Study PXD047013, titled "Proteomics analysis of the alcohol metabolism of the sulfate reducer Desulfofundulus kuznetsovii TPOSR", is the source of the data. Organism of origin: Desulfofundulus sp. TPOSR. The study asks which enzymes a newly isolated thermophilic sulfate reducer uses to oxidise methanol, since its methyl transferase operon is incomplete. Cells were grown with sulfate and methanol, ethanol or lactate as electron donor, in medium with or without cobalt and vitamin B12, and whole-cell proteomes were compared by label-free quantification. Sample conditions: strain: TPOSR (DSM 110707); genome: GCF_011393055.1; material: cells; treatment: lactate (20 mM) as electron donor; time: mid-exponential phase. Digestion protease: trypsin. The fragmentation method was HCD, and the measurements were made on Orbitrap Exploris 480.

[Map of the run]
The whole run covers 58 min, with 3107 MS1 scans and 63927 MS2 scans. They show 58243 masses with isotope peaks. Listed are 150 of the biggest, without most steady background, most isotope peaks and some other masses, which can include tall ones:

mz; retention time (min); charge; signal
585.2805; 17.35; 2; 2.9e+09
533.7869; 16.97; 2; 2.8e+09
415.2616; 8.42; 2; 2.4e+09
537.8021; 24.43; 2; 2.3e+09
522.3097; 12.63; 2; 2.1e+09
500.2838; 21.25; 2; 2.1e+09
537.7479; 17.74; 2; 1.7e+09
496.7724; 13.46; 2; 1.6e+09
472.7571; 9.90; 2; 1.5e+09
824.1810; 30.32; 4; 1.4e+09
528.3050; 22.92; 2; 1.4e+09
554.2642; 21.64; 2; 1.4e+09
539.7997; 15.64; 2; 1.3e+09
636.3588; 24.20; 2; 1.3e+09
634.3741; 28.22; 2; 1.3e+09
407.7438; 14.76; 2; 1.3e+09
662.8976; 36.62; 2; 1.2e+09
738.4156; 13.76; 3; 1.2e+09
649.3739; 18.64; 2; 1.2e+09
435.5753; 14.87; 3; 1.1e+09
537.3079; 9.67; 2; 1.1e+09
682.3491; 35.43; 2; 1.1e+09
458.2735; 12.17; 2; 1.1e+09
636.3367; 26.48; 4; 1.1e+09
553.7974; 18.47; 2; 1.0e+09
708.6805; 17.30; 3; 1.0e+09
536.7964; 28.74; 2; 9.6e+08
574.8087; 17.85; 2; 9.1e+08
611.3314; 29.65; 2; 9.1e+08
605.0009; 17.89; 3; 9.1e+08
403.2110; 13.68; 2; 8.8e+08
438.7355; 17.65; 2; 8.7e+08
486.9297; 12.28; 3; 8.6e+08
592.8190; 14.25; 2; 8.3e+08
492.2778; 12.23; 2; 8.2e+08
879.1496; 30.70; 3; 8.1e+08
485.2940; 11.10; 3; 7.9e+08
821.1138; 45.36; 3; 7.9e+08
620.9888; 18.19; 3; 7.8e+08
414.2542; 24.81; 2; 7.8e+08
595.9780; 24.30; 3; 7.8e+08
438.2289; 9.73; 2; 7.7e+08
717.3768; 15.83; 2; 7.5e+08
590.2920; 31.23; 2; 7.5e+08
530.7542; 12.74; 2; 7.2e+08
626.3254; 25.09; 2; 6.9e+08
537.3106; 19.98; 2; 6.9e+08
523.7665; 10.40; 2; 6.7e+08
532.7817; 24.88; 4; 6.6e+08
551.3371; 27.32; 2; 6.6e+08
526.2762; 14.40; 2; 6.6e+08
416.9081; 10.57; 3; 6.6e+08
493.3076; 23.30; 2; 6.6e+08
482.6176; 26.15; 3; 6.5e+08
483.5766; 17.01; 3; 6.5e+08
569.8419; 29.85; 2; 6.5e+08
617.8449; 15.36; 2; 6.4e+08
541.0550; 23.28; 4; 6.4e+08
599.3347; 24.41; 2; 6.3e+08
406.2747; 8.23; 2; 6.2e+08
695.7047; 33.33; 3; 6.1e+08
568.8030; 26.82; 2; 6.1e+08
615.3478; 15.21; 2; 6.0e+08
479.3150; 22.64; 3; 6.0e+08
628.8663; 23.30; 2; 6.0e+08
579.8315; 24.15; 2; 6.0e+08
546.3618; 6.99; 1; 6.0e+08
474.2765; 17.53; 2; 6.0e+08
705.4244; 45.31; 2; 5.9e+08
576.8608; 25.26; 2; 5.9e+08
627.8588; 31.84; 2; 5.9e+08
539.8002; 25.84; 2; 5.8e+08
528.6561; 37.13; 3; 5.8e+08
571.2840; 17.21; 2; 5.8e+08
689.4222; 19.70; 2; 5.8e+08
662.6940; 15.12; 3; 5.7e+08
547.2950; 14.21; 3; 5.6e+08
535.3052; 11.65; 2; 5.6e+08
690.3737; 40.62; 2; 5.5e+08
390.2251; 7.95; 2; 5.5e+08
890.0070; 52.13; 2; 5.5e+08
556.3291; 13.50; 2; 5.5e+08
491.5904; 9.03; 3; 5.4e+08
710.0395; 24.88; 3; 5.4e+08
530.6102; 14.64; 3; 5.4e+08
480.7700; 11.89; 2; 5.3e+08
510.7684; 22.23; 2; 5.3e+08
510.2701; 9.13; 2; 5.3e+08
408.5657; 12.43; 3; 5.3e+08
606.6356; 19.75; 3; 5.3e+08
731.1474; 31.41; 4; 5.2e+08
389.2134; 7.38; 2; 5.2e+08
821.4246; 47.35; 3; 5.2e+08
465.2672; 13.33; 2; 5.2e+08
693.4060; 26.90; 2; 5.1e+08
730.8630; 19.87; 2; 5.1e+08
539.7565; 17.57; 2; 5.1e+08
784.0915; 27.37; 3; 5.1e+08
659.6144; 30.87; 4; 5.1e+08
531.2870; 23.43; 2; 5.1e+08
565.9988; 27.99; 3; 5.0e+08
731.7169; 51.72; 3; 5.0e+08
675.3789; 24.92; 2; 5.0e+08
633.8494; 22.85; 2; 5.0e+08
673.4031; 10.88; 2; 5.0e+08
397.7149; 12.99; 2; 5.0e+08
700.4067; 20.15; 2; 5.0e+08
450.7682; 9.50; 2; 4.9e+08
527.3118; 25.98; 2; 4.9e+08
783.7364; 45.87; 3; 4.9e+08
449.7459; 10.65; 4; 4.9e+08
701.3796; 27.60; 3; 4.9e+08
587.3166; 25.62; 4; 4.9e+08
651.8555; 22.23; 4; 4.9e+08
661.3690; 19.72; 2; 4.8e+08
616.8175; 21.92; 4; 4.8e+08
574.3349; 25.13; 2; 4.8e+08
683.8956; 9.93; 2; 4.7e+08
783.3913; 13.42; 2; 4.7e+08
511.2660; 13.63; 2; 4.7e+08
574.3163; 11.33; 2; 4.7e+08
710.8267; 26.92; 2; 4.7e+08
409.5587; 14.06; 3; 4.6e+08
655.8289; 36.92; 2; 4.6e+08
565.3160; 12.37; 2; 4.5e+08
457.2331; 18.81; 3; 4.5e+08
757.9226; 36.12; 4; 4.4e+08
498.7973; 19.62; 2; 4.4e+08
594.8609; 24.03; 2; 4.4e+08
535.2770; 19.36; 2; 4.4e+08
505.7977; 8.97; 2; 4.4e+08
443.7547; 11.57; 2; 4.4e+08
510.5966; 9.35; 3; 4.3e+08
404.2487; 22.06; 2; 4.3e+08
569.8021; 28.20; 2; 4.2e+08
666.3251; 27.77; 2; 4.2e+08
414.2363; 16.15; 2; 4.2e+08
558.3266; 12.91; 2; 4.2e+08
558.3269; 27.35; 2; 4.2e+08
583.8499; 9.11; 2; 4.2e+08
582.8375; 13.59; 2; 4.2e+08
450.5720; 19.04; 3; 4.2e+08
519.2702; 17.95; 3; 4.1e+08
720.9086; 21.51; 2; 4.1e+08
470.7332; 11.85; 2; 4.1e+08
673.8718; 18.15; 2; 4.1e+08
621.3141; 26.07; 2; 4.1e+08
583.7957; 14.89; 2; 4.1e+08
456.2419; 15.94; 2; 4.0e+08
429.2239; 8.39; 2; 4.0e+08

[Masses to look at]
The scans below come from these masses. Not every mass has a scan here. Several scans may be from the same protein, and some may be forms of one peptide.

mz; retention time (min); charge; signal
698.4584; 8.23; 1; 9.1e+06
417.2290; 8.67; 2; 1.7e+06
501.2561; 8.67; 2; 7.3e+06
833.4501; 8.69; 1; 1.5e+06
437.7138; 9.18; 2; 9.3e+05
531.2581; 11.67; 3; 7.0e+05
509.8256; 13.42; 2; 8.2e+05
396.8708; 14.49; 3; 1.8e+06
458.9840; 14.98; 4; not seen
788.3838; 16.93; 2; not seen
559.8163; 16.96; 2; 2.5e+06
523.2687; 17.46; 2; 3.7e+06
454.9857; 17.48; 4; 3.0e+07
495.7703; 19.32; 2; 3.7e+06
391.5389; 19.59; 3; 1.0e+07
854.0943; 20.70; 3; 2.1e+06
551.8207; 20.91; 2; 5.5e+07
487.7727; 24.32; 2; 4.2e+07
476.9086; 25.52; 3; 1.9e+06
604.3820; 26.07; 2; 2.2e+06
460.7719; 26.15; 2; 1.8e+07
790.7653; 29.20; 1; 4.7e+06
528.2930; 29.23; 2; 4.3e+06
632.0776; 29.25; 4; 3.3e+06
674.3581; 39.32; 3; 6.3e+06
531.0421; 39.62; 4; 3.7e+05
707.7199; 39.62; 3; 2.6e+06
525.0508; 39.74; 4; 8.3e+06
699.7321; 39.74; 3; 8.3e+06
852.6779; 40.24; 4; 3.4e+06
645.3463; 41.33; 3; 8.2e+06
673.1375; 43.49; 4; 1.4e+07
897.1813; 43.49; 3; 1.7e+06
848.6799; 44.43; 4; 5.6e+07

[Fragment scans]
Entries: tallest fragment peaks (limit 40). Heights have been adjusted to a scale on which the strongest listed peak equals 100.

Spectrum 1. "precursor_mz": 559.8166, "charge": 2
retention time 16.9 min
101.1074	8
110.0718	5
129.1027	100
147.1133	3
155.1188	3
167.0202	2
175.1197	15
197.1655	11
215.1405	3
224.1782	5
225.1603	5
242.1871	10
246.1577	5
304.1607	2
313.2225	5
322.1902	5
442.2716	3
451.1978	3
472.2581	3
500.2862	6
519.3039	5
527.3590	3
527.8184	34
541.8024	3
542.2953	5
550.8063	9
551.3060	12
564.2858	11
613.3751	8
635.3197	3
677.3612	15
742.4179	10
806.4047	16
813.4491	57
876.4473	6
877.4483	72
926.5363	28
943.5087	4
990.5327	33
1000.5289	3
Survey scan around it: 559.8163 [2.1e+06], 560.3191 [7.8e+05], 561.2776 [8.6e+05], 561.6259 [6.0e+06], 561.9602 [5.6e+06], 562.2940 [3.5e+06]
What each peak is:
175.1197,y1 +R
304.1607,y2 +E
451.1978,y3 +M[Oxidation]
564.2858,y4 +I
677.3612,y5 +I
806.4047,y6 +E
877.4483,y7 +A
990.5327,y8 +L
242.1871,b2 +KL
313.2225,b3 +A
442.2716,b4 +E
500.2862,y4-CH4SO
813.4491,y7-CH4SO
926.5363,y8-CH4SO
224.1782,b2-H2O
225.1603,b2-NH3
101.1074,a1
527.8184,parent-CH4SO++
550.8063,parent-H2O++
551.3060,parent-NH3++
Best hit: KLAEIIM[Oxidation]ER
Assignment confidence: high, 99%
Source protein: CbiX protein (SAMN02745219_00948, A0A1M6DKB4, Desulfofundulus thermosubterraneus)

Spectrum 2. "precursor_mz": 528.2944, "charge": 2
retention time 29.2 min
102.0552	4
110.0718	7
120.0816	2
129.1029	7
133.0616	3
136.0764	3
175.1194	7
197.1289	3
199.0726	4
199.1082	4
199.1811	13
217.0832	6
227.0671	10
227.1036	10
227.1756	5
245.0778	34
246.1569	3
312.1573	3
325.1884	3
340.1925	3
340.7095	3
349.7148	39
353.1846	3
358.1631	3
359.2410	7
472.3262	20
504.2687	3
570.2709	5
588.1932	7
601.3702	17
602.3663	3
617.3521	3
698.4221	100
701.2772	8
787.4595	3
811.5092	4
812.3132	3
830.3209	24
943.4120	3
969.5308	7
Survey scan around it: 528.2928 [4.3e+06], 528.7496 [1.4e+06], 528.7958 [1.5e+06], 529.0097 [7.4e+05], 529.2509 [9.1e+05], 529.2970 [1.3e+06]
What each peak is:
175.1194,y1 +R
246.1569,y2 +A
359.2410,y3 +L
472.3262,y4 +I
601.3702,y5 +E
698.4221,y6 +P
349.7148,y6++
811.5092,y7 +I
245.0778,b2 +ED
358.1631,b3 +I
340.7095,y6-H2O++
227.0671,b2-H2O
102.0552,a1
217.0832,a2
199.1082,int PE-CO
199.1811,int IL-CO
227.1036,int PE
227.1756,int IL
Best hit: EDIPEILAR
Assignment confidence: high, 99%
Source protein: CbiX protein (SAMN02745219_00948, A0A1M6DKB4, Desulfofundulus thermosubterraneus)

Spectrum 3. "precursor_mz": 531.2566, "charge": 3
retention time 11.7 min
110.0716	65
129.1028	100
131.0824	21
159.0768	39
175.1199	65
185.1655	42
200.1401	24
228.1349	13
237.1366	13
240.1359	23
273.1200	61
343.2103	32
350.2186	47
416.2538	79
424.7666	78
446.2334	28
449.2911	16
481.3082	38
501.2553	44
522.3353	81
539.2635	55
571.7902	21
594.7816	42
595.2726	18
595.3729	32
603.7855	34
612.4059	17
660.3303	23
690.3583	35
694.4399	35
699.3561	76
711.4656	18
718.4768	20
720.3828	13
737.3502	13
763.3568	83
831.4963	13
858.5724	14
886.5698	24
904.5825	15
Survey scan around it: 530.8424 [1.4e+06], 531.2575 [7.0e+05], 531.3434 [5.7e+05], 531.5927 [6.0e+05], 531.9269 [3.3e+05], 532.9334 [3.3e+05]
What each peak is:
175.1199,y1 +R
763.3568,y6
446.2334,y7++ +K
539.2635,y9++ +GE
603.7855,y10++ +E
660.3303,y11++ +L
159.0768,b2 +TG
273.1200,b3 +N
699.3561,y6-CH4SO
571.7902,y10-CH4SO++
594.7816,y10-H2O++
595.2726,y10-NH3++
737.3502,y13-NH3++
131.0824,a2
Best hit: TGNLEGEKPM[Oxidation]W[Oxidation]AAR
Assignment confidence: low, 60%
Alternatives: TGNLEGEKP[Oxidation]M[Oxidation]WAAR (very low, 10%); something else (very low, 30%)
Source protein: Thiamine thiazole synthase (thi4, A0A1M6K7G9, Desulfofundulus thermosubterraneus), if the peptide is right

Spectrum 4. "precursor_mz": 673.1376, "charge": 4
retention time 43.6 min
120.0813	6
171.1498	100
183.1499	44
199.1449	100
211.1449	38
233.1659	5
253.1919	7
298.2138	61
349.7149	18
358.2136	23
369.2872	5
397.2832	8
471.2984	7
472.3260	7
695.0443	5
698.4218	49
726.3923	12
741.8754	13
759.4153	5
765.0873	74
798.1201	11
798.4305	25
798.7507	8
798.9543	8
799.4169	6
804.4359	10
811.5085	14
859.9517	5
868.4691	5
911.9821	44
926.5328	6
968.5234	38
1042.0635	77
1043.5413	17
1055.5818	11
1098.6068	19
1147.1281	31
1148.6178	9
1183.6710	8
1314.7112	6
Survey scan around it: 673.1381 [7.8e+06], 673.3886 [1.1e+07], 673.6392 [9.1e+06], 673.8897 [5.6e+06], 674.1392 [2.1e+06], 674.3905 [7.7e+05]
Relative to scan 2, the neutral mass is about 1633.95 Da heavier. Shared peaks include scan 2's y4, y6, y6++ and y7.
What each peak is:
472.3260,y4
698.4218,y6 +PE
349.7149,y6++
811.5085,y7 +I
926.5328,y8 +D
1055.5818,y9 +E
1183.6710,y10 +K
1314.7112,y11 +M
726.3923,y12++ +H
804.4359,y14++ +GV
868.4691,y15++ +Q
911.9821,y16++ +S
968.5234,y17++ +L
1042.0635,y18++ +F
695.0443,y18+++
1098.6068,y19++ +L
1147.1281,y20++ +P
765.0873,y20+++
199.1449,b2 +VV
298.2138,b3 +V
397.2832,b4 +V
859.9517,y15-NH3++
171.1498,a2
369.2872,a4
183.1499,int PL-CO
211.1449,int PL
358.2136,int PLF
471.2984,int PLFL
120.0813,imm F
Best hit: VVVVPLFLSQGVHMKEDIPEILAR
Assignment confidence: high, 99%
Source protein: CbiX protein (SAMN02745219_00948, A0A1M6DKB4, Desulfofundulus thermosubterraneus)

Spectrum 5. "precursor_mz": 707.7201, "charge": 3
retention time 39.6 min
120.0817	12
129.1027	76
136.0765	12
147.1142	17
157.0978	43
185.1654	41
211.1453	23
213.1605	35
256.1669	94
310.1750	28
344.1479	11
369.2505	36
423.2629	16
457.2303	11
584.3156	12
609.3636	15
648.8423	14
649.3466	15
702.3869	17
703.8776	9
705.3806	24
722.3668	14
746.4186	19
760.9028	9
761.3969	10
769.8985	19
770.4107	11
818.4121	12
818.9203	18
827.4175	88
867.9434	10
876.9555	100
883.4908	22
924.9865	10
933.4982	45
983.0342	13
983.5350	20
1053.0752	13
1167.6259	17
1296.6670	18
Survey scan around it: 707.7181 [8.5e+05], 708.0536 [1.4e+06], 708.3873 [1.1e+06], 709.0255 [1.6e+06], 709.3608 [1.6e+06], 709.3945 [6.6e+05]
What each peak is:
147.1142,y1 +K
310.1750,y2 +Y
423.2629,y3 +L
609.3636,y5 +SV
746.4186,y6 +H
883.4908,y7 +H
1167.6259,y10 +NGL
584.3156,y10++
1296.6670,y11 +E
648.8423,y11++
705.3806,y12++ +I
769.8985,y13++ +E
827.4175,y14++ +D
876.9555,y15++ +V
933.4982,y16++ +L
983.0342,y17++ +V
157.0978,b2 +GV
256.1669,b3 +V
369.2505,b4 +L
760.9028,y13-H2O++
761.3969,y13-NH3++
818.4121,y14-H2O++
867.9434,y15-H2O++
924.9865,y16-NH3++
129.1027,a2
185.1654,int VL-CO
213.1605,int VL
344.1479,int VDE
457.2303,int LVDE
136.0765,imm Y
649.3466,y11++ iso1
818.9203,y14-H2O++ iso1
983.5350,y17++ iso1
Best hit: GVVLVDEIENGLHHSVLYK
Assignment confidence: high, 99%
Source protein: AAA family ATPase (GFC01_00425, A0A6N7IMD9, Desulfofundulus thermobenzoicus)

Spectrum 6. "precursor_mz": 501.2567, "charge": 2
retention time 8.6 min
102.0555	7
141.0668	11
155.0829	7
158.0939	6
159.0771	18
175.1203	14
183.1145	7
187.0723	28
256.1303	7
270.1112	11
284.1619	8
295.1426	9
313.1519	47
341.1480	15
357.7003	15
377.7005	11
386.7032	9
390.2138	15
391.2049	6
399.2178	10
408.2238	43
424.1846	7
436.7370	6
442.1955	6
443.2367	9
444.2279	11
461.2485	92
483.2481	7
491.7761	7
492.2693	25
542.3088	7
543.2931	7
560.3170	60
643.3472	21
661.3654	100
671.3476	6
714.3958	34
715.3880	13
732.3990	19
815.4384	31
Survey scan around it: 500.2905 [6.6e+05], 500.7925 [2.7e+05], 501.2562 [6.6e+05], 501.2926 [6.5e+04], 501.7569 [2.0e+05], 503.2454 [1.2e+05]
What each peak is:
175.1203,y1 +R
390.2138,y3 +NT
461.2485,y4 +A
560.3170,y5 +V
661.3654,y6 +T
732.3990,y7 +A
815.4384,y8 +T[Dehydrated]
408.2238,y8++
187.0723,b2 +GE
270.1112,b3 +T[Dehydrated]
341.1480,b4 +A
442.1955,b5 +T
158.0939,y1-NH3
443.2367,y4-H2O
444.2279,y4-NH3
542.3088,y5-H2O
543.2931,y5-NH3
643.3472,y6-H2O
714.3958,y7-H2O
357.7003,y7-H2O++
399.2178,y8-H2O++
424.1846,b5-H2O
159.0771,a2
313.1519,a4
155.0829,int T[Dehydrated]A
256.1303,int T[Dehydrated]AT
102.0555,imm E
Best hit: GET[Dehydrated]ATVANTR
Assignment confidence: medium, 70%
Alternatives: GETAT[Dehydrated]VANTR (very low, 15%)
Source protein: Thiamine thiazole synthase (thi4, A0A1M6K7G9, Desulfofundulus thermosubterraneus)

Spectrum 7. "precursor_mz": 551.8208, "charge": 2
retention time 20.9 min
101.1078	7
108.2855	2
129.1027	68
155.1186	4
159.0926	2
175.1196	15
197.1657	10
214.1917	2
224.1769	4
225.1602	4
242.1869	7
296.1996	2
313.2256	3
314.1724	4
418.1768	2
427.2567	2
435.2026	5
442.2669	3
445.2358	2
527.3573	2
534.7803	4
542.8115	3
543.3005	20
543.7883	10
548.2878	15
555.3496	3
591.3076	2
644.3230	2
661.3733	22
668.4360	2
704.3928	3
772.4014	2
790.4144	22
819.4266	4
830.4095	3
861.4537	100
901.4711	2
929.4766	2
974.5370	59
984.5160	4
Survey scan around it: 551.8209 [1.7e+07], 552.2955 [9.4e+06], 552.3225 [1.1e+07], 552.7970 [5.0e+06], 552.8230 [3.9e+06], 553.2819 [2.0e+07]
Against scan 1, this peptide measures about 15.99 Da lighter. Shared peaks include that scan's b2, b3, b4 and y1. Shifted by that mass: that scan's y3 to 435.2026, y4 to 548.2878, y5 to 661.3733, y6 to 790.4144, y7 to 861.4537.
What each peak is:
175.1196,y1 +R
435.2026,y3 +ME
548.2878,y4 +I
661.3733,y5 +I
790.4144,y6 +E
861.4537,y7 +A
974.5370,y8 +L
242.1869,b2 +KL
313.2256,b3 +A
442.2669,b4 +E
555.3496,b5 +I
668.4360,b6 +I
418.1768,y3-NH3
772.4014,y6-H2O
224.1769,b2-H2O
225.1602,b2-NH3
296.1996,b3-NH3
101.1078,a1
214.1917,a2
527.3573,a5
542.8115,parent-H2O++
314.1724,int LAE
427.2567,int LAEI
Best hit: KLAEIIMER
Assignment confidence: high, 99%
Source protein: CbiX protein (SAMN02745219_00948, A0A1M6DKB4, Desulfofundulus thermosubterraneus)

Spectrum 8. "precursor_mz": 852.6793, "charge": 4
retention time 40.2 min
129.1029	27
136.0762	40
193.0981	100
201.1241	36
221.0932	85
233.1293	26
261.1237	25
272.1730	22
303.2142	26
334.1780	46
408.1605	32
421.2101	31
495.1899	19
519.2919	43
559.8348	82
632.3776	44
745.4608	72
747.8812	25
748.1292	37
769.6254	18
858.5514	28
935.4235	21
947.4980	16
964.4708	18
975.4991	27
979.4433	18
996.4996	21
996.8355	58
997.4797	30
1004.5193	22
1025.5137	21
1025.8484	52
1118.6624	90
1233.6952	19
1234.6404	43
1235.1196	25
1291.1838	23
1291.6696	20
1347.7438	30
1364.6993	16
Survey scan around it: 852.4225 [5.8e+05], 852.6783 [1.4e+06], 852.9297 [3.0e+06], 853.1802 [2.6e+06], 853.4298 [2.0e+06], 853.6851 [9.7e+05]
What each peak is:
303.2142,y2 +RK
519.2919,y4 +TD
632.3776,y5 +I
745.4608,y6 +L
858.5514,y7 +I
1118.6624,y9 +PY
559.8348,y9++
1233.6952,y10 +D
1347.7438,y11 +N
996.4996,y25+++
1025.5137,y26+++ +S
221.0932,b2 +GY
334.1780,b3 +I
421.2101,b4 +S
129.1029,y1-H2O
193.0981,a2
201.1241,int IS
233.1293,int PY-CO
261.1237,int PY
136.0762,imm Y
996.8355,y25+++ iso1
1025.8484,y26+++ iso1
Best hit: GYISPYMITDTEKM[Oxidation]EATLNDPYILITDRK
Assignment confidence: very low, 20%
Alternatives: GYISPYM[Oxidation]ITDTEKMEATLNDPYILITDRK (very low, 15%); something else (medium, 65%)

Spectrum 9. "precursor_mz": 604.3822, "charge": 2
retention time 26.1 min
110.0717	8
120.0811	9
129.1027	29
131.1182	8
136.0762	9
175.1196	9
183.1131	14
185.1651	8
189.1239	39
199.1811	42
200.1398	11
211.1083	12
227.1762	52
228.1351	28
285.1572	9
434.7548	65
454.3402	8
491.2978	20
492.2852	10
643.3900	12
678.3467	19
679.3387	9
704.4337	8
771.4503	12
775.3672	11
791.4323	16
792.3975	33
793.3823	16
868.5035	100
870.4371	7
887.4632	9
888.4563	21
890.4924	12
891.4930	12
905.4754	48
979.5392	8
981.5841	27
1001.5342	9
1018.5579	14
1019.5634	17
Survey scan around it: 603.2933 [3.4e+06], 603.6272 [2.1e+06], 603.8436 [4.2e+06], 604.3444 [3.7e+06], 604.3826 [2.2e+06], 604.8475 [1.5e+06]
What each peak is:
175.1196,y1 +R
643.3900,y5
771.4503,y6 +Q
868.5035,y7 +P
434.7548,y7++
981.5841,y8 +L
491.2978,y8++
227.1762,b2 +LI
199.1811,a2
200.1398,int QV-CO
228.1351,int QV
Best hit: LILPQQQVIR
Assignment confidence: high, 99%
Source protein: Iron-only hydrogenase maturation protein HydF (SAMN02745219_01261, A0A1M6ENH9, Desulfofundulus thermosubterraneus)

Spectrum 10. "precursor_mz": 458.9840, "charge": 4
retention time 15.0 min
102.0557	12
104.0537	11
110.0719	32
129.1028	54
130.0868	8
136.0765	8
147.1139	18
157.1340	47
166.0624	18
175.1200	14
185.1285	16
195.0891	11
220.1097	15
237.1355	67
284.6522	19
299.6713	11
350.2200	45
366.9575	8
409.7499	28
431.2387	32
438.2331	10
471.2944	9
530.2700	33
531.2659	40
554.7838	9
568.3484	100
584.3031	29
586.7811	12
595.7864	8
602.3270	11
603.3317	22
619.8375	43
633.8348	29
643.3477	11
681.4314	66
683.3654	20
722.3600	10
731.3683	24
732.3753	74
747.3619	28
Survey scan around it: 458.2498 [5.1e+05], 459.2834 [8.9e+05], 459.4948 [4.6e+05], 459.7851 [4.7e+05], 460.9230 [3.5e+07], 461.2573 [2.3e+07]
What each peak is:
175.1200,y1 +R
747.3619,y6
438.2331,y7++ +K
531.2659,y9++ +GE
595.7864,y10++ +E
530.2700,b5
683.3654,y6-CH4SO
586.7811,y10-H2O++
102.0557,imm E
104.0537,imm M
Best hit: TRTGNLEGEKPM[Oxidation]WAAR
Assignment confidence: fairly high, 90%
Source protein: Thiamine thiazole synthase (thi4, A0A1M6K7G9, Desulfofundulus thermosubterraneus)

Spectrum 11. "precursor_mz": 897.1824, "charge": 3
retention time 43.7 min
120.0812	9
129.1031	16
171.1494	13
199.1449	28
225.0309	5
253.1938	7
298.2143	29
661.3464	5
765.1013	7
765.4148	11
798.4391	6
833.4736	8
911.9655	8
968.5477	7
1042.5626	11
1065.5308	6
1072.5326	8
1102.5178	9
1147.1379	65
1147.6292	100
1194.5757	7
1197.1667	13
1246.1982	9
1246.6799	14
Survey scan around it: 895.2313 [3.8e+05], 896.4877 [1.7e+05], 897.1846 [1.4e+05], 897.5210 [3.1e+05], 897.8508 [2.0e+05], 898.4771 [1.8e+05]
Same neutral mass as scan 4, in a different charge state and at about the same time. The peaks in common include scan 4's b2, b3 and y20++.
What each peak is:
1147.1379,y20++
1246.1982,y22++ +VV
199.1449,b2 +VV
298.2143,b3 +V
171.1494,a2
120.0812,imm F
Best hit: VVVVPLFLSQGVHMKEDIPEILAR
Assignment confidence: low, 60%
Alternatives: something else (low, 40%)
Source protein: CbiX protein (SAMN02745219_00948, A0A1M6DKB4, Desulfofundulus thermosubterraneus), if the peptide is right

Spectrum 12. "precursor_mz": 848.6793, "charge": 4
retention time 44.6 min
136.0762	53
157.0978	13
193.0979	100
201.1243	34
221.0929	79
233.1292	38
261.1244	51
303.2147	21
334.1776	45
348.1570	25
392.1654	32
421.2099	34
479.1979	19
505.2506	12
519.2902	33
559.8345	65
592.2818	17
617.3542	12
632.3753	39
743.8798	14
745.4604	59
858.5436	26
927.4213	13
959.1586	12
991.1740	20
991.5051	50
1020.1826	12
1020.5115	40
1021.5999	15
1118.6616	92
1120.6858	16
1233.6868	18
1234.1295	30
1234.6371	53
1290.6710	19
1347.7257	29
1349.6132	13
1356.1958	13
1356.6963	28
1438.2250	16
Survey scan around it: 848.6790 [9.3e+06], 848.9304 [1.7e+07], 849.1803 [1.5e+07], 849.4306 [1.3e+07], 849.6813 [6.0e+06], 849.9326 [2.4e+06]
What each peak is:
303.2147,y2 +RK
519.2902,y4 +TD
632.3753,y5 +I
745.4604,y6 +L
858.5436,y7 +I
1021.5999,y8 +Y
1118.6616,y9 +P
559.8345,y9++
1233.6868,y10 +D
617.3542,y10++
1347.7257,y11 +N
1234.1295,y21++
1290.6710,y22++ +I
1356.1958,y23++ +M
991.1740,y25+++ +PY
1020.1826,y26+++ +S
221.0929,b2 +GY
334.1776,b3 +I
421.2099,b4 +S
193.0979,a2
201.1243,int IS
233.1292,int PY-CO
261.1244,int PY
348.1570,int SPY
392.1654,int PYM
479.1979,int SPYM
505.2506,int PYMI
136.0762,imm Y
991.5051,y25+++ iso1
1020.5115,y26+++ iso1
1234.6371,y21++ iso1
1356.6963,y23++ iso1
Best hit: GYISPYMITDTEKMEATLNDPYILITDRK
Assignment confidence: medium, 75%
Alternatives: something else (very low, 25%)

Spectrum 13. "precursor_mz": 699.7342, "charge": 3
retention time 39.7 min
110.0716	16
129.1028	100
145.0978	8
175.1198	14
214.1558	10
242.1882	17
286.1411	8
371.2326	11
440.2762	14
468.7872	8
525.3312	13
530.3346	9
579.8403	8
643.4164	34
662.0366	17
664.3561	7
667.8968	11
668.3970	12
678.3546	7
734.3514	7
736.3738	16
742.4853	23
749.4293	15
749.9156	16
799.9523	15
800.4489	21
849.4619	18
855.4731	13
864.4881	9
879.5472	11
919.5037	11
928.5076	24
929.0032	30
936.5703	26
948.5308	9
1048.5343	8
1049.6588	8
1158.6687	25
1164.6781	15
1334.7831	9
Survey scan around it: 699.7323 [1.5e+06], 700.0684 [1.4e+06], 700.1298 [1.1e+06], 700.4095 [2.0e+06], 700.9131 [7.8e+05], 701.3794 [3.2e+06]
What each peak is:
175.1198,y1 +R
530.3346,y4 +EII
643.4164,y5 +L
742.4853,y6 +V
879.5472,y7 +H
440.2762,y7++
936.5703,y8 +G
468.7872,y8++
1049.6588,y9 +I
525.3312,y9++
1164.6781,y10 +D
1334.7831,y12 +GI
667.8968,y12++
749.4293,y13++ +Y
799.9523,y14++ +T
928.5076,y16++ +EQ
662.0366,y17+++ +K
242.1882,b2 +LK
371.2326,b3 +E
1048.5343,b9
678.3546,b12++ +IGH
855.4731,y15-NH3++
919.5037,y16-H2O++
286.1411,int GID
110.0716,imm H
668.3970,y12++ iso1
800.4489,y14++ iso1
929.0032,y16++ iso1
Best hit: LKEQTYGIDIGHVLEIIR
Assignment confidence: high, 99%
Source protein: CheW protein (SAMN02745219_02755, A0A1M6K151, Desulfofundulus thermosubterraneus)
Probably co-isolated: QLPLVIFAASGGAR, charge 2, m/z 700.40; its peaks: y8 736.3738, y9 849.4619, y10 948.5308, y12 1158.6687

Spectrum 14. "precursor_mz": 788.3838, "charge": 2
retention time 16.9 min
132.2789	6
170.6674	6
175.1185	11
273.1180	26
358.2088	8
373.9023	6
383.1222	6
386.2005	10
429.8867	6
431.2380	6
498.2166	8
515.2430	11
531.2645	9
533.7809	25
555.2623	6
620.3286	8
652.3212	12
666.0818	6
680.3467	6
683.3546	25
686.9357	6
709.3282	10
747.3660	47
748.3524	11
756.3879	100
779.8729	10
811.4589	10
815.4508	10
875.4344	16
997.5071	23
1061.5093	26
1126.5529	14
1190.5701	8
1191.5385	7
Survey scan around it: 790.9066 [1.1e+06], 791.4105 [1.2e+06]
Relative to scan 10, this peptide measures about 257.15 Da lighter. Shared peaks include scan 10's y1, y6 and y9++. Moved by the same mass: that scan's b5 to 273.1180 (b3 here).
What each peak is:
175.1185,y1 +R
747.3660,y6
1061.5093,y9 +GEK
531.2645,y9++
1190.5701,y10 +E
652.3212,y11++ +L
273.1180,b3 +TGN
386.2005,b4 +L
515.2430,b5 +E
683.3546,y6-CH4SO
811.4589,y7-CH4SO
1126.5529,y10-CH4SO
620.3286,y11-CH4SO++
498.2166,b5-NH3
358.2088,a4
779.8729,parent-NH3++
Best hit: TGNLEGEKPM[Oxidation]WAAR
Assignment confidence: fairly high, 90%
Source protein: Thiamine thiazole synthase (thi4, A0A1M6K7G9, Desulfofundulus thermosubterraneus)

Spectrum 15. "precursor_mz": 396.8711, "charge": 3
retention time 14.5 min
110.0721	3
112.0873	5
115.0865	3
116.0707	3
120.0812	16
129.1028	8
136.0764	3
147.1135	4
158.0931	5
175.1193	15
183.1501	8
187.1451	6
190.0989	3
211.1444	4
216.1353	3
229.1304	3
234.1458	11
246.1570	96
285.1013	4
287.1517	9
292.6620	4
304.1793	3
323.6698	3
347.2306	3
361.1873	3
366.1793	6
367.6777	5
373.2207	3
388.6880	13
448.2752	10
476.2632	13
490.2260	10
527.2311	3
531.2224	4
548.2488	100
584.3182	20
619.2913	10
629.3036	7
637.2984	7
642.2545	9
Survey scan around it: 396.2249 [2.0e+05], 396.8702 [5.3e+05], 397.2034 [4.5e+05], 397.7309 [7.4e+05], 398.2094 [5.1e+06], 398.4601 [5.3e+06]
What each peak is:
147.1135,y1 +K
234.1458,y2 +S
347.2306,y3 +I
448.2752,y4 +T
285.1013,b2 +M[Oxidation]H
527.2311,b4 +LE
642.2545,b5 +D
129.1028,y1-H2O
216.1353,y2-H2O
110.0721,imm H
Best hit: M[Oxidation]HLEDVTISK
Assignment confidence: fairly high, 90%
Source protein: Thiamine thiazole synthase (thi4, A0A1M6K7G9, Desulfofundulus thermosubterraneus)

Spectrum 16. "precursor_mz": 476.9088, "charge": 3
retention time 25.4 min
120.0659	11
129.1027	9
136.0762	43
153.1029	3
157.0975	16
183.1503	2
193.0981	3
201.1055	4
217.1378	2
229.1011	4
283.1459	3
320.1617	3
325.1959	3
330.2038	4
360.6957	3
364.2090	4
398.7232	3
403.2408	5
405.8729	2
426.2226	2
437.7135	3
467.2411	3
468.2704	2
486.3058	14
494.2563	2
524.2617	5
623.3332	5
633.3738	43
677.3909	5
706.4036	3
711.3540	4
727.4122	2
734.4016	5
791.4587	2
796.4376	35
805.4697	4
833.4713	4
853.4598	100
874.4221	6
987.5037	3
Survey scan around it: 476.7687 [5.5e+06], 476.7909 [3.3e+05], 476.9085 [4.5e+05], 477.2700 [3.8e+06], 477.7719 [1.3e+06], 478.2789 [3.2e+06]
What each peak is:
426.2226,y4
711.3540,y7 +GDL
874.4221,y8 +Y
437.7135,y8++
987.5037,y9 +I
494.2563,y9++
405.8729,y11+++ +PM
136.0762,imm Y
Best hit: GGVPMIYGDLGHGR
Assignment confidence: medium, 65%
Alternatives: something else (very low, 35%)
Source protein: AAA family ATPase (GFC01_00425, A0A6N7IMD9, Desulfofundulus thermobenzoicus), if the peptide is right

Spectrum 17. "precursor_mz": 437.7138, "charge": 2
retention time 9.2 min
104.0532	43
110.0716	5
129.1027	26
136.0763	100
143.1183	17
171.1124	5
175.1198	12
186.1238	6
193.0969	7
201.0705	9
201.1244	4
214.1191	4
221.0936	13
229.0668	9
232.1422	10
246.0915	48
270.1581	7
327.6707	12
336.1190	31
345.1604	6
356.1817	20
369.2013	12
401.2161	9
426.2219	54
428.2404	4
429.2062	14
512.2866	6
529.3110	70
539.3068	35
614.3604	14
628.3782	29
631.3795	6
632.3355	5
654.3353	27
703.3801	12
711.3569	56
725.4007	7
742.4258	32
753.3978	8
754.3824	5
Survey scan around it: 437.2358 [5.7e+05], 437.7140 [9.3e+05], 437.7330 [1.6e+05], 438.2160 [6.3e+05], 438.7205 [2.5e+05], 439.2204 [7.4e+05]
What each peak is:
175.1198,y1 +R
232.1422,y2 +G
369.2013,y3 +H
426.2219,y4 +G
539.3068,y5 +L
270.1581,y5++
654.3353,y6 +D
327.6707,y6++
711.3569,y7 +G
356.1817,y7++
221.0936,b2 +YG
336.1190,b3 +D
193.0969,a2
429.2062,parent-NH3++
143.1183,int LG-CO
171.1124,int LG
110.0716,imm H
136.0763,imm Y
Best hit: YGDLGHGR
Assignment confidence: high, 99%
Source protein: AAA family ATPase (GFC01_00425, A0A6N7IMD9, Desulfofundulus thermobenzoicus)

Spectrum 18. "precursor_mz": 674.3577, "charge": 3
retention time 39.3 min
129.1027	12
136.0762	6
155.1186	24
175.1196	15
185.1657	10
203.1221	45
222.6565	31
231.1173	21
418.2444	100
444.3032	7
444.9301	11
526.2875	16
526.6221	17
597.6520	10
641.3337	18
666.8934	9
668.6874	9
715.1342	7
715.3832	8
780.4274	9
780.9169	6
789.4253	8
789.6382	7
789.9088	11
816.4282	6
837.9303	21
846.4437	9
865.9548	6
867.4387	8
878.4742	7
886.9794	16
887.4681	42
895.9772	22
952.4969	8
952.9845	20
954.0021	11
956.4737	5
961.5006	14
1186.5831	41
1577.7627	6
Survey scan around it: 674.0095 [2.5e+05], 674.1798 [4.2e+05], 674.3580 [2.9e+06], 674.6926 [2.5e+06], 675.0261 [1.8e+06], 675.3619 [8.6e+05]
What each peak is:
175.1196,y1 +R
444.3032,y3 +RI
222.6565,y3++
418.2444,y6++ +YLD
666.8934,y10++
846.4437,y13++ +DED
895.9772,y14++ +V
597.6520,y14+++
961.5006,y15++ +M
641.3337,y15+++
231.1173,b2 +VM
1186.5831,b10
1577.7627,b13 +YLD
867.4387,b14++ +R
837.9303,y13-NH3++
886.9794,y14-H2O++
887.4681,y14-NH3++
952.4969,y15-H2O++
952.9845,y15-NH3++
203.1221,a2
668.6874,parent-NH3+++
136.0762,imm Y
Best hit: VMVDEDRLLDYLDRIR
Assignment confidence: high, 99%
Source protein: ATPase (SAMN02745219_02880, A0A1M6KGH9, Desulfofundulus thermosubterraneus)

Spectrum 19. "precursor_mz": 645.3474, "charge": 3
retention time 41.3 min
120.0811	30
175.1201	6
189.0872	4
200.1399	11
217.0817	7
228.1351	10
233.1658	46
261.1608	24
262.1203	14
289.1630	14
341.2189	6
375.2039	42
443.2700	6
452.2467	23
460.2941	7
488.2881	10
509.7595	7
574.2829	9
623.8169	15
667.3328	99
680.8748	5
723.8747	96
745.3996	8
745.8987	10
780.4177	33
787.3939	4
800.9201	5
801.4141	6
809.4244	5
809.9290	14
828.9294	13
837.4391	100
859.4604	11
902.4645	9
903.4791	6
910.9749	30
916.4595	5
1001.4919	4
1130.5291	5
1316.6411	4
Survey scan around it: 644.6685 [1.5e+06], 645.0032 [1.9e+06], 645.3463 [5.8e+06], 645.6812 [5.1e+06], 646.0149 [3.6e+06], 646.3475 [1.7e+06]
What each peak is:
175.1201,y1 +R
289.1630,y2 +N
903.4791,y7
452.2467,y7++
509.7595,y8++ +D
574.2829,y9++ +E
623.8169,y10++ +V
667.3328,y11++ +S
723.8747,y12++ +I
780.4177,y13++ +L
837.4391,y14++ +N
910.9749,y15++ +F
261.1608,b2 +IF
375.2039,b3 +N
488.2881,b4 +L
787.3939,y6-NH3
1001.4919,y8-NH3
1130.5291,y9-NH3
1316.6411,y11-NH3
828.9294,y14-NH3++
902.4645,y15-NH3++
233.1658,a2
460.2941,a4
200.1399,int NL-CO
228.1351,int NL
262.1203,int FN
341.2189,int NLI
120.0811,imm F
Best hit: IFNLISVEDVMVRENR
Assignment confidence: high, 99%
Source protein: Thiamine thiazole synthase (thi4, A0A1M6K7G9, Desulfofundulus thermosubterraneus)

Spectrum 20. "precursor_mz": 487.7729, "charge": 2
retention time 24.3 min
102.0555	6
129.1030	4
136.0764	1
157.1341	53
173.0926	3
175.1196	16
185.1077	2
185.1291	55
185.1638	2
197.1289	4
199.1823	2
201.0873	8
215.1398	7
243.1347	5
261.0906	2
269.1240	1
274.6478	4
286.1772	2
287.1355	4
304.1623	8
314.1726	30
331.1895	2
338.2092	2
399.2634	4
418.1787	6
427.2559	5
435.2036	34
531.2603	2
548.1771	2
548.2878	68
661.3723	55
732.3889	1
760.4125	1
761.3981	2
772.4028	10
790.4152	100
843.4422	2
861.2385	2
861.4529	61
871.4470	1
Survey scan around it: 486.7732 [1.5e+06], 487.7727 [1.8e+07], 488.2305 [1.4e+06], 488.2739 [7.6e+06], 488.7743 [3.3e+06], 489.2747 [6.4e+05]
Compared with scan 7, this peptide measures about 128.10 Da lighter. Recurring here: that scan's y1, y3, y4, y5, y6 and y7. Moved by the same mass: that scan's b3 to 185.1291 (b2 here), b4 to 314.1726 (b3 here), b5 to 427.2559 (b4 here).
What each peak is:
175.1196,y1 +R
304.1623,y2 +E
435.2036,y3 +M
548.2878,y4 +I
274.6478,y4++
661.3723,y5 +I
331.1895,y5++
790.4152,y6 +E
861.4529,y7 +A
185.1291,b2 +LA
314.1726,b3 +E
427.2559,b4 +I
287.1355,y2-NH3
418.1787,y3-NH3
531.2603,y4-NH3
772.4028,y6-H2O
843.4422,y7-H2O
157.1341,a2
286.1772,a3
399.2634,a4
173.0926,int AE-CO
201.0873,int AE
215.1398,int EI-CO
243.1347,int EI
261.0906,int ME
102.0555,imm E
Best hit: LAEIIMER
Assignment confidence: high, 99%
Source protein: CbiX protein (SAMN02745219_00948, A0A1M6DKB4, Desulfofundulus thermosubterraneus)

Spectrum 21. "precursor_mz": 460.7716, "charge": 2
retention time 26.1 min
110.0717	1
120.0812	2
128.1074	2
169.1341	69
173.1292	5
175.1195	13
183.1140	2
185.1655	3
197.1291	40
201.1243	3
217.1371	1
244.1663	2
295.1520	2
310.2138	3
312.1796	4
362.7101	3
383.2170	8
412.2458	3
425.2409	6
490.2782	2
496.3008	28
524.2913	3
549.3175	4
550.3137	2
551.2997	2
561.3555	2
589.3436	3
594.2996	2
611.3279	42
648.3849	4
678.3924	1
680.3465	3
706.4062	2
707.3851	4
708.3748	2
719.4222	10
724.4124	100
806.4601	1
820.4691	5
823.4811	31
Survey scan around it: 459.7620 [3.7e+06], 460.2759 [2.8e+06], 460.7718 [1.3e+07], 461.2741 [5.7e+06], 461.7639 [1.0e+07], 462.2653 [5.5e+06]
What each peak is:
175.1195,y1 +R
312.1796,y2 +H
383.2170,y3 +A
496.3008,y4 +L
611.3279,y5 +D
724.4124,y6 +I
362.7101,y6++
823.4811,y7 +V
412.2458,y7++
197.1291,b2 +PV
310.2138,b3 +I
425.2409,b4 +D
295.1520,y2-NH3
594.2996,y5-NH3
706.4062,y6-H2O
707.3851,y6-NH3
806.4601,y7-NH3
169.1341,a2
110.0717,imm H
Best hit: PVIDLAHR
Assignment confidence: high, 99%
Source protein: CheW protein (SAMN02745219_02755, A0A1M6K151, Desulfofundulus thermosubterraneus)

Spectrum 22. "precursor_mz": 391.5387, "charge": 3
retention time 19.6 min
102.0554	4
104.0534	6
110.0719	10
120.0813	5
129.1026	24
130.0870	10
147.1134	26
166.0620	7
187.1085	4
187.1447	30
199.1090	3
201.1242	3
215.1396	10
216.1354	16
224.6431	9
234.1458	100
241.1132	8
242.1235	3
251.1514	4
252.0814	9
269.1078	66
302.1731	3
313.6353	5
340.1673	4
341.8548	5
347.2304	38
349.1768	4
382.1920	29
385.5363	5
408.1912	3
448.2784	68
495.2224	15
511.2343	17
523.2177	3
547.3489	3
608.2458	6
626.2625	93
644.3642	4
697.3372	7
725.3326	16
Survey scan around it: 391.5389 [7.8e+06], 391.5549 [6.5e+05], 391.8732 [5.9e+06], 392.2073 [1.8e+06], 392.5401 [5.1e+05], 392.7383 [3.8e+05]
Against scan 15, the neutral mass is about 16.00 Da lighter. Recurring here: that scan's y1, y2, y3 and y4. Moved by the same mass: scan 15's b2 to 269.1078, b4 to 511.2343, b5 to 626.2625.
What each peak is:
147.1134,y1 +K
234.1458,y2 +S
347.2304,y3 +I
448.2784,y4 +T
224.6431,y4++
547.3489,y5 +V
302.1731,y8+++ +LED
269.1078,b2 +MH
382.1920,b3 +L
511.2343,b4 +E
626.2625,b5 +D
313.6353,b5++
725.3326,b6 +V
129.1026,y1-H2O
130.0870,y1-NH3
216.1354,y2-H2O
644.3642,y6-H2O
241.1132,a2
697.3372,a6
385.5363,parent-H2O+++
187.1447,int TI-CO
201.1242,int VT
215.1396,int TI
251.1514,int HL
495.2224,int HLED
102.0554,imm E
104.0534,imm M
110.0719,imm H
Best hit: MHLEDVTISK
Assignment confidence: high, 99%
Source protein: Thiamine thiazole synthase (thi4, A0A1M6K7G9, Desulfofundulus thermosubterraneus)

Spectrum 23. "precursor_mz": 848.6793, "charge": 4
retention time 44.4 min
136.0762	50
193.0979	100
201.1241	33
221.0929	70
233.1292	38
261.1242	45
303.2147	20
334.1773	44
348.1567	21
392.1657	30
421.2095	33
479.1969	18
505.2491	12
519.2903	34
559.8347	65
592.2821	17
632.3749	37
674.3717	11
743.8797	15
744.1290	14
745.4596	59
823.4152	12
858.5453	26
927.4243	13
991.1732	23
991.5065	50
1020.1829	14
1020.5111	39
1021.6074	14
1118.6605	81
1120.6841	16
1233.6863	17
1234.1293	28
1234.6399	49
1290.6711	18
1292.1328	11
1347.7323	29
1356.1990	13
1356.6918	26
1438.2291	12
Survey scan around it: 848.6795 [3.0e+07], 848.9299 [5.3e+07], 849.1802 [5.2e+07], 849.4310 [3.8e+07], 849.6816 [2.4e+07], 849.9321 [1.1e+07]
What each peak is:
303.2147,y2 +RK
519.2903,y4 +TD
632.3749,y5 +I
745.4596,y6 +L
858.5453,y7 +I
1021.6074,y8 +Y
1118.6605,y9 +P
559.8347,y9++
1233.6863,y10 +D
1347.7323,y11 +N
674.3717,y11++
1234.1293,y21++
1290.6711,y22++ +I
1356.1990,y23++ +M
991.1732,y25+++ +PY
1020.1829,y26+++ +S
221.0929,b2 +GY
334.1773,b3 +I
421.2095,b4 +S
193.0979,a2
201.1241,int IS
233.1292,int PY-CO
261.1242,int PY
348.1567,int SPY
392.1657,int PYM
479.1969,int SPYM
505.2491,int PYMI
136.0762,imm Y
991.5065,y25+++ iso1
1020.5111,y26+++ iso1
1234.6399,y21++ iso1
1356.6918,y23++ iso1
Best hit: GYISPYMITDTEKMEATLNDPYILITDRK
Assignment confidence: medium, 75%
Alternatives: something else (very low, 25%)

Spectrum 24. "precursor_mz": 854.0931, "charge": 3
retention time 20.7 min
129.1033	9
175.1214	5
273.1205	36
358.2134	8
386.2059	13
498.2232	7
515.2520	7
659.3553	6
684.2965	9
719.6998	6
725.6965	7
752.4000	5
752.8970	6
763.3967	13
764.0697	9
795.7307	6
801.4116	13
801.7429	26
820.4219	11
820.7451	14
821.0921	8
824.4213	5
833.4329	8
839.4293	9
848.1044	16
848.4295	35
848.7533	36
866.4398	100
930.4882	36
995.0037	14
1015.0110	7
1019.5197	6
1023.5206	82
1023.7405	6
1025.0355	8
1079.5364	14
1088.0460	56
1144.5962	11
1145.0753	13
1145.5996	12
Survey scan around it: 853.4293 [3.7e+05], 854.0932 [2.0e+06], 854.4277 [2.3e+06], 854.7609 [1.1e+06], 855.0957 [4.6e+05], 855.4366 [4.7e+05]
Against scan 14, this peptide measures about 984.50 Da heavier. Recurring here: that scan's b3, b4, b5 and y1. Shifted by that mass, divided by the ion's charge: scan 14's y9++ to 1023.5206 (y19++ here), y11++ to 1144.5962 (y21++ here).
What each peak is:
175.1214,y1 +R
1019.5197,y10
659.3553,y13++ +AAR
752.4000,y14++ +W
866.4398,y16++ +PM
930.4882,y17++ +K
995.0037,y18++ +E
1023.5206,y19++ +G
1088.0460,y20++ +E
1144.5962,y21++ +L
763.3967,y21+++
801.4116,y22+++ +N
273.1205,b3 +TGN
386.2059,b4 +L
515.2520,b5 +E
1015.0110,y19-NH3++
1079.5364,y20-NH3++
498.2232,b5-NH3
684.2965,b7-NH3
358.2134,a4
848.1044,parent-H2O+++
848.4295,parent-NH3+++
752.8970,y14++ iso1
801.7429,y22+++ iso1
Best hit: TGNLEGEKPMWAARGETATVANTR
Assignment confidence: fairly high, 90%
Source protein: Thiamine thiazole synthase (thi4, A0A1M6K7G9, Desulfofundulus thermosubterraneus)

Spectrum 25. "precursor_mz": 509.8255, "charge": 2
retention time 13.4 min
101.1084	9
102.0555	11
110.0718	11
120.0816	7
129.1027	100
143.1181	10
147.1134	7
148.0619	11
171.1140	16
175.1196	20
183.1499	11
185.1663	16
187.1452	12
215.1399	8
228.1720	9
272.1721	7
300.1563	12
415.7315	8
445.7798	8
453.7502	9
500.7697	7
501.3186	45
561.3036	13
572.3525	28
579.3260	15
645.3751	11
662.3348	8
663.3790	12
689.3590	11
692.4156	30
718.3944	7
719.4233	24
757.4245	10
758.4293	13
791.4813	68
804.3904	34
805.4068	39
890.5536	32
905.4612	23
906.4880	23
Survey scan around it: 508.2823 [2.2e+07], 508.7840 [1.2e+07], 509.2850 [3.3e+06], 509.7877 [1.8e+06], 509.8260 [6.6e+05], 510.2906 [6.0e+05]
What each peak is:
147.1134,y1 +K
579.3260,y4 +FER
692.4156,y5 +L
791.4813,y6 +V
890.5536,y7 +V
445.7798,y7++
228.1720,b2 +KV
129.1027,y1-H2O
101.1084,a1
501.3186,parent-NH3++
102.0555,imm E
120.0816,imm F
Best hit: KVVLFERK
Assignment confidence: high, 99%
Source protein: Thiamine thiazole synthase (thi4, A0A1M6K7G9, Desulfofundulus thermosubterraneus)

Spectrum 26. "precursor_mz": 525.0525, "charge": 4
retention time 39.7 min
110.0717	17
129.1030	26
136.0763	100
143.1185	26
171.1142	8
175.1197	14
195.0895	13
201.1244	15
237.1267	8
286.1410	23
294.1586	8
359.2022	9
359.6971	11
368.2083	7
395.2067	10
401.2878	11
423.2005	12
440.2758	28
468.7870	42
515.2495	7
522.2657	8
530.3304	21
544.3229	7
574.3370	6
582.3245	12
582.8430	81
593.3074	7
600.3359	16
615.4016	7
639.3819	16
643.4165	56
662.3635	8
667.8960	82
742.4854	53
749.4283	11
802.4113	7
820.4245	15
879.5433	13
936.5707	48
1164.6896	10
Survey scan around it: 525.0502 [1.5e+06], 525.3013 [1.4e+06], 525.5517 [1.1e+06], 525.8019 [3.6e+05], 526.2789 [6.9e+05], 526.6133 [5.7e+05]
The same neutral mass as scan 13, at another charge and at about the same time. The peaks in common include that scan's y5, y6, y7, y7++, y8, y8++, y12++ and y13++.
What each peak is:
175.1197,y1 +R
401.2878,y3 +II
530.3304,y4 +E
643.4165,y5 +L
742.4854,y6 +V
879.5433,y7 +H
440.2758,y7++
936.5707,y8 +G
468.7870,y8++
582.8430,y10++ +DI
639.3819,y11++ +I
667.8960,y12++ +G
749.4283,y13++ +Y
600.3359,b5
820.4245,b7 +YG
582.3245,b5-H2O
802.4113,b7-H2O
143.1185,int GI-CO
171.1142,int GI
195.0895,int GH
286.1410,int GID
294.1586,int GHV
423.2005,int DIGH
110.0717,imm H
136.0763,imm Y
Best hit: LKEQTYGIDIGHVLEIIR
Assignment confidence: high, 99%
Source protein: CheW protein (SAMN02745219_02755, A0A1M6K151, Desulfofundulus thermosubterraneus)

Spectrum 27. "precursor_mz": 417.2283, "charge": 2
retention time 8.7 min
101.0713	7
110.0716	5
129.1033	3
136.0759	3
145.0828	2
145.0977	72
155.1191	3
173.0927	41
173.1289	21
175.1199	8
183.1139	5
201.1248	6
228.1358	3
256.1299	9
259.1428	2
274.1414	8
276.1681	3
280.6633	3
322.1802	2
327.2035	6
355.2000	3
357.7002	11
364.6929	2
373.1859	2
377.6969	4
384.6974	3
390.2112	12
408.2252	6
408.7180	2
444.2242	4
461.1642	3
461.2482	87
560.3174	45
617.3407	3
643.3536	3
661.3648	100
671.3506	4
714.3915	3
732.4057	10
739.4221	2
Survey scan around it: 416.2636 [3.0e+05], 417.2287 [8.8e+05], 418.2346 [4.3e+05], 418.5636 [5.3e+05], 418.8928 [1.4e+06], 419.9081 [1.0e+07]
What each peak is:
175.1199,y1 +R
276.1681,y2 +T
390.2112,y3 +N
461.2482,y4 +A
560.3174,y5 +V
280.6633,y5++
661.3648,y6 +T
732.4057,y7 +A
173.0927,b2 +TA
274.1414,b3 +T
259.1428,y2-NH3
373.1859,y3-NH3
444.2242,y4-NH3
643.3536,y6-H2O
322.1802,y6-H2O++
714.3915,y7-H2O
357.7002,y7-H2O++
256.1299,b3-H2O
355.2000,b4-H2O
145.0977,a2
408.2252,parent-H2O++
408.7180,parent-NH3++
173.1289,int TV-CO
183.1139,int TV-H2O
201.1248,int TV
Best hit: TATVANTR
Assignment confidence: high, 99%
Source protein: Thiamine thiazole synthase (thi4, A0A1M6K7G9, Desulfofundulus thermosubterraneus)

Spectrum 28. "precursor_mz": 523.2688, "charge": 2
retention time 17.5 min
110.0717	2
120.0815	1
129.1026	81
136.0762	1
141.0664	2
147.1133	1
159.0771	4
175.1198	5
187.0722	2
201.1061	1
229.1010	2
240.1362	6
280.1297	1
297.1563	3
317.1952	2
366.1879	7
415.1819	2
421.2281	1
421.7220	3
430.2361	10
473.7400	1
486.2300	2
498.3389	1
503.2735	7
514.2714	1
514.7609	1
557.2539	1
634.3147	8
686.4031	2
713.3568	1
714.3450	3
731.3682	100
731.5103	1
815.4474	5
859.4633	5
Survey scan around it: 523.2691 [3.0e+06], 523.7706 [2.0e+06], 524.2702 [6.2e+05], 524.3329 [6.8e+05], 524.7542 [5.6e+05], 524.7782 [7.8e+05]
What each peak is:
175.1198,y1 +R
317.1952,y3 +AA
503.2735,y4 +W
634.3147,y5 +M
731.3682,y6 +P
366.1879,y6++
859.4633,y7 +K
430.2361,y7++
187.0722,b2 +GE
714.3450,y6-NH3
421.7220,y7-NH3++
297.1563,b3-H2O
159.0771,a2
201.1061,int PM-CO
229.1010,int PM
415.1819,int PMW
557.2539,int PMWAA
Best hit: GEKPMWAAR
Assignment confidence: high, 99%
Source protein: Thiamine thiazole synthase (thi4, A0A1M6K7G9, Desulfofundulus thermosubterraneus)

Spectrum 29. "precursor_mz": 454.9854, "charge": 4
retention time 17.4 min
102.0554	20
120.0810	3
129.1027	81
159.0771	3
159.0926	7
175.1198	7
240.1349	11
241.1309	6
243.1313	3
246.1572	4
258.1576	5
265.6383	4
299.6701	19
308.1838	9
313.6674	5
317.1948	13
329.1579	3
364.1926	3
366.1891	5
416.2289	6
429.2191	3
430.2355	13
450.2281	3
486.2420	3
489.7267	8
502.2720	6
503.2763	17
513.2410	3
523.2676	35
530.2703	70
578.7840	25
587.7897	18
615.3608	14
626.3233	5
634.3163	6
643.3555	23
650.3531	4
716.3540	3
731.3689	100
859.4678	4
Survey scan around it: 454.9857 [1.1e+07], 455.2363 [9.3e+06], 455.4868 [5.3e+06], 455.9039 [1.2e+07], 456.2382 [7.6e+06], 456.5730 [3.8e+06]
Relative to scan 10, the neutral mass is about 15.99 Da lighter. Shared peaks include that scan's b5 and y1. Shifted by that mass, divided by the ion's charge: that scan's y6 to 731.3689, y7++ to 430.2355, y9++ to 523.2676, y10++ to 587.7897.
What each peak is:
175.1198,y1 +R
246.1572,y2 +A
317.1948,y3 +A
503.2763,y4 +W
634.3163,y5 +M
731.3689,y6 +P
366.1891,y6++
859.4678,y7 +K
430.2355,y7++
523.2676,y9++ +GE
587.7897,y10++ +E
258.1576,b2 +TR
416.2289,b4 +TG
530.2703,b5 +N
265.6383,b5++
643.3555,b6 +L
578.7840,y10-H2O++
241.1309,b2-NH3
513.2410,b5-NH3
626.3233,b6-NH3
313.6674,b6-NH3++
502.2720,a5
615.3608,a6
159.0771,int TG
429.2191,int RTGN
486.2420,int EKPM
102.0554,imm E
159.0926,imm W
Best hit: TRTGNLEGEKPMWAAR
Assignment confidence: high, 99%
Source protein: Thiamine thiazole synthase (thi4, A0A1M6K7G9, Desulfofundulus thermosubterraneus)

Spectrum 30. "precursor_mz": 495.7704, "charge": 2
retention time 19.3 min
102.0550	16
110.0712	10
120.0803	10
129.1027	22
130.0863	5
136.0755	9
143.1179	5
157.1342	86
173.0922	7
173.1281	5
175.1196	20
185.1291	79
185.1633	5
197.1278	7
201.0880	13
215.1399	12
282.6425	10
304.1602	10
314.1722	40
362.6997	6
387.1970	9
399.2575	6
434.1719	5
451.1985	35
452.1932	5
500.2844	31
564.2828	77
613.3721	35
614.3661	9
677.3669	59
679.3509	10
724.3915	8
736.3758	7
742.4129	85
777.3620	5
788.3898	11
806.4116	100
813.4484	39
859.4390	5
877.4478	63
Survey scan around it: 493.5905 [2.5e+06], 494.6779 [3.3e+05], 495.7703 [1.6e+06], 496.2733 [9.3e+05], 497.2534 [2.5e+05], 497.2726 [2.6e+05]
Compared with scan 20, the neutral mass is about 16.00 Da heavier. Shared peaks include that scan's b2, b3, y1 and y2. Moved by the same mass, divided by the ion's charge: scan 20's y3 to 451.1985, y4 to 564.2828, y4++ to 282.6425, y5 to 677.3669, y6 to 806.4116.
What each peak is:
175.1196,y1 +R
304.1602,y2 +E
451.1985,y3 +M[Oxidation]
564.2828,y4 +I
282.6425,y4++
677.3669,y5 +I
806.4116,y6 +E
877.4478,y7 +A
185.1291,b2 +LA
314.1722,b3 +E
387.1970,y3-CH4SO
434.1719,y3-NH3
500.2844,y4-CH4SO
613.3721,y5-CH4SO
742.4129,y6-CH4SO
813.4484,y7-CH4SO
859.4390,y7-H2O
157.1342,a2
173.0922,int AE-CO
201.0880,int AE
102.0550,imm E
Best hit: LAEIIM[Oxidation]ER
Assignment confidence: high, 99%
Source protein: CbiX protein (SAMN02745219_00948, A0A1M6DKB4, Desulfofundulus thermosubterraneus)

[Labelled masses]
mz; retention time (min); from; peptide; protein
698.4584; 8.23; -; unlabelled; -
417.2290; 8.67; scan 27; TATVANTR; thi4
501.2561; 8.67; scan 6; GET[Dehydrated]ATVANTR (site uncertain); thi4
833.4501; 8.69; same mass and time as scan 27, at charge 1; TATVANTR; thi4
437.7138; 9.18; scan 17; YGDLGHGR; AAA family ATPase (A0A6N7IMD9)
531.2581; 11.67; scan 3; TGNLEGEKPM[Oxidation]W[Oxidation]AAR (uncertain); thi4, if the peptide is right
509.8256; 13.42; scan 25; KVVLFERK; thi4
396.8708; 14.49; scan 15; M[Oxidation]HLEDVTISK; thi4
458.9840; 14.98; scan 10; TRTGNLEGEKPM[Oxidation]WAAR; thi4
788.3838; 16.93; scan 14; TGNLEGEKPM[Oxidation]WAAR; thi4
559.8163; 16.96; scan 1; KLAEIIM[Oxidation]ER; CbiX protein (A0A1M6DKB4)
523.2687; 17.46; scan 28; GEKPMWAAR; thi4
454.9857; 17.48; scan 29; TRTGNLEGEKPMWAAR; thi4
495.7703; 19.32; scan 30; LAEIIM[Oxidation]ER; CbiX protein (A0A1M6DKB4)
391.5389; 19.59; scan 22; MHLEDVTISK; thi4
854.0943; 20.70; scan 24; TGNLEGEKPMWAARGETATVANTR; thi4
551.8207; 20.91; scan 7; KLAEIIMER; CbiX protein (A0A1M6DKB4)
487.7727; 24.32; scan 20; LAEIIMER; CbiX protein (A0A1M6DKB4)
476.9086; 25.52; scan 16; GGVPMIYGDLGHGR (uncertain); AAA family ATPase (A0A6N7IMD9), if the peptide is right
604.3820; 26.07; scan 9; LILPQQQVIR; Iron-only hydrogenase maturation protein HydF (A0A1M6ENH9)
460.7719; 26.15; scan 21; PVIDLAHR; CheW protein (A0A1M6K151)
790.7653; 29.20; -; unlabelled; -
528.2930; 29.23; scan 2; EDIPEILAR; CbiX protein (A0A1M6DKB4)
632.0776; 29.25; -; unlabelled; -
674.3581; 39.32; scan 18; VMVDEDRLLDYLDRIR; ATPase (A0A1M6KGH9)
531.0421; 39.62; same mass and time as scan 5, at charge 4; GVVLVDEIENGLHHSVLYK; AAA family ATPase (A0A6N7IMD9)
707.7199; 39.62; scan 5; GVVLVDEIENGLHHSVLYK; AAA family ATPase (A0A6N7IMD9)
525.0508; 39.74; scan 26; LKEQTYGIDIGHVLEIIR; CheW protein (A0A1M6K151)
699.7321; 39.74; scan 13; LKEQTYGIDIGHVLEIIR; CheW protein (A0A1M6K151)
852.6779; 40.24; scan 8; GYISPYMITDTEKM[Oxidation]EATLNDPYILITDRK (only a guess); -
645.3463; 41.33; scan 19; IFNLISVEDVMVRENR; thi4
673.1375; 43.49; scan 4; VVVVPLFLSQGVHMKEDIPEILAR; CbiX protein (A0A1M6DKB4)
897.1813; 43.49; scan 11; VVVVPLFLSQGVHMKEDIPEILAR (uncertain); CbiX protein (A0A1M6DKB4), if the peptide is right
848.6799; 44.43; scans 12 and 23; GYISPYMITDTEKMEATLNDPYILITDRK (uncertain); -

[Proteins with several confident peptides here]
- Scans 1, 2, 4, 7, 20 and 30: 4 peptides of CbiX protein (SAMN02745219_00948, A0A1M6DKB4, Desulfofundulus thermosubterraneus). These scans cover residues 64-87 and 108-116 of its 128 residues. Scan 11 may belong here too.
- Scans 5 and 17: 2 peptides of AAA family ATPase (GFC01_00425, A0A6N7IMD9, Desulfofundulus thermobenzoicus). These scans cover residues 238-245 and 272-290 of its 364 residues. Scan 16 may belong here too.
- Scans 6, 10, 14, 15, 19, 22, 24, 25, 27, 28 and 29: 9 peptides of Thiamine thiazole synthase (thi4, A0A1M6K7G9, Desulfofundulus thermosubterraneus). These scans cover residues 1-10, 50-57, 121-136 and 188-213 of its 257 residues. Scan 3 may belong here too.
- Scans 13, 21 and 26: 2 peptides of CheW protein (SAMN02745219_02755, A0A1M6K151, Desulfofundulus thermosubterraneus). These scans cover residues 16-33 and 59-66 of its 164 residues.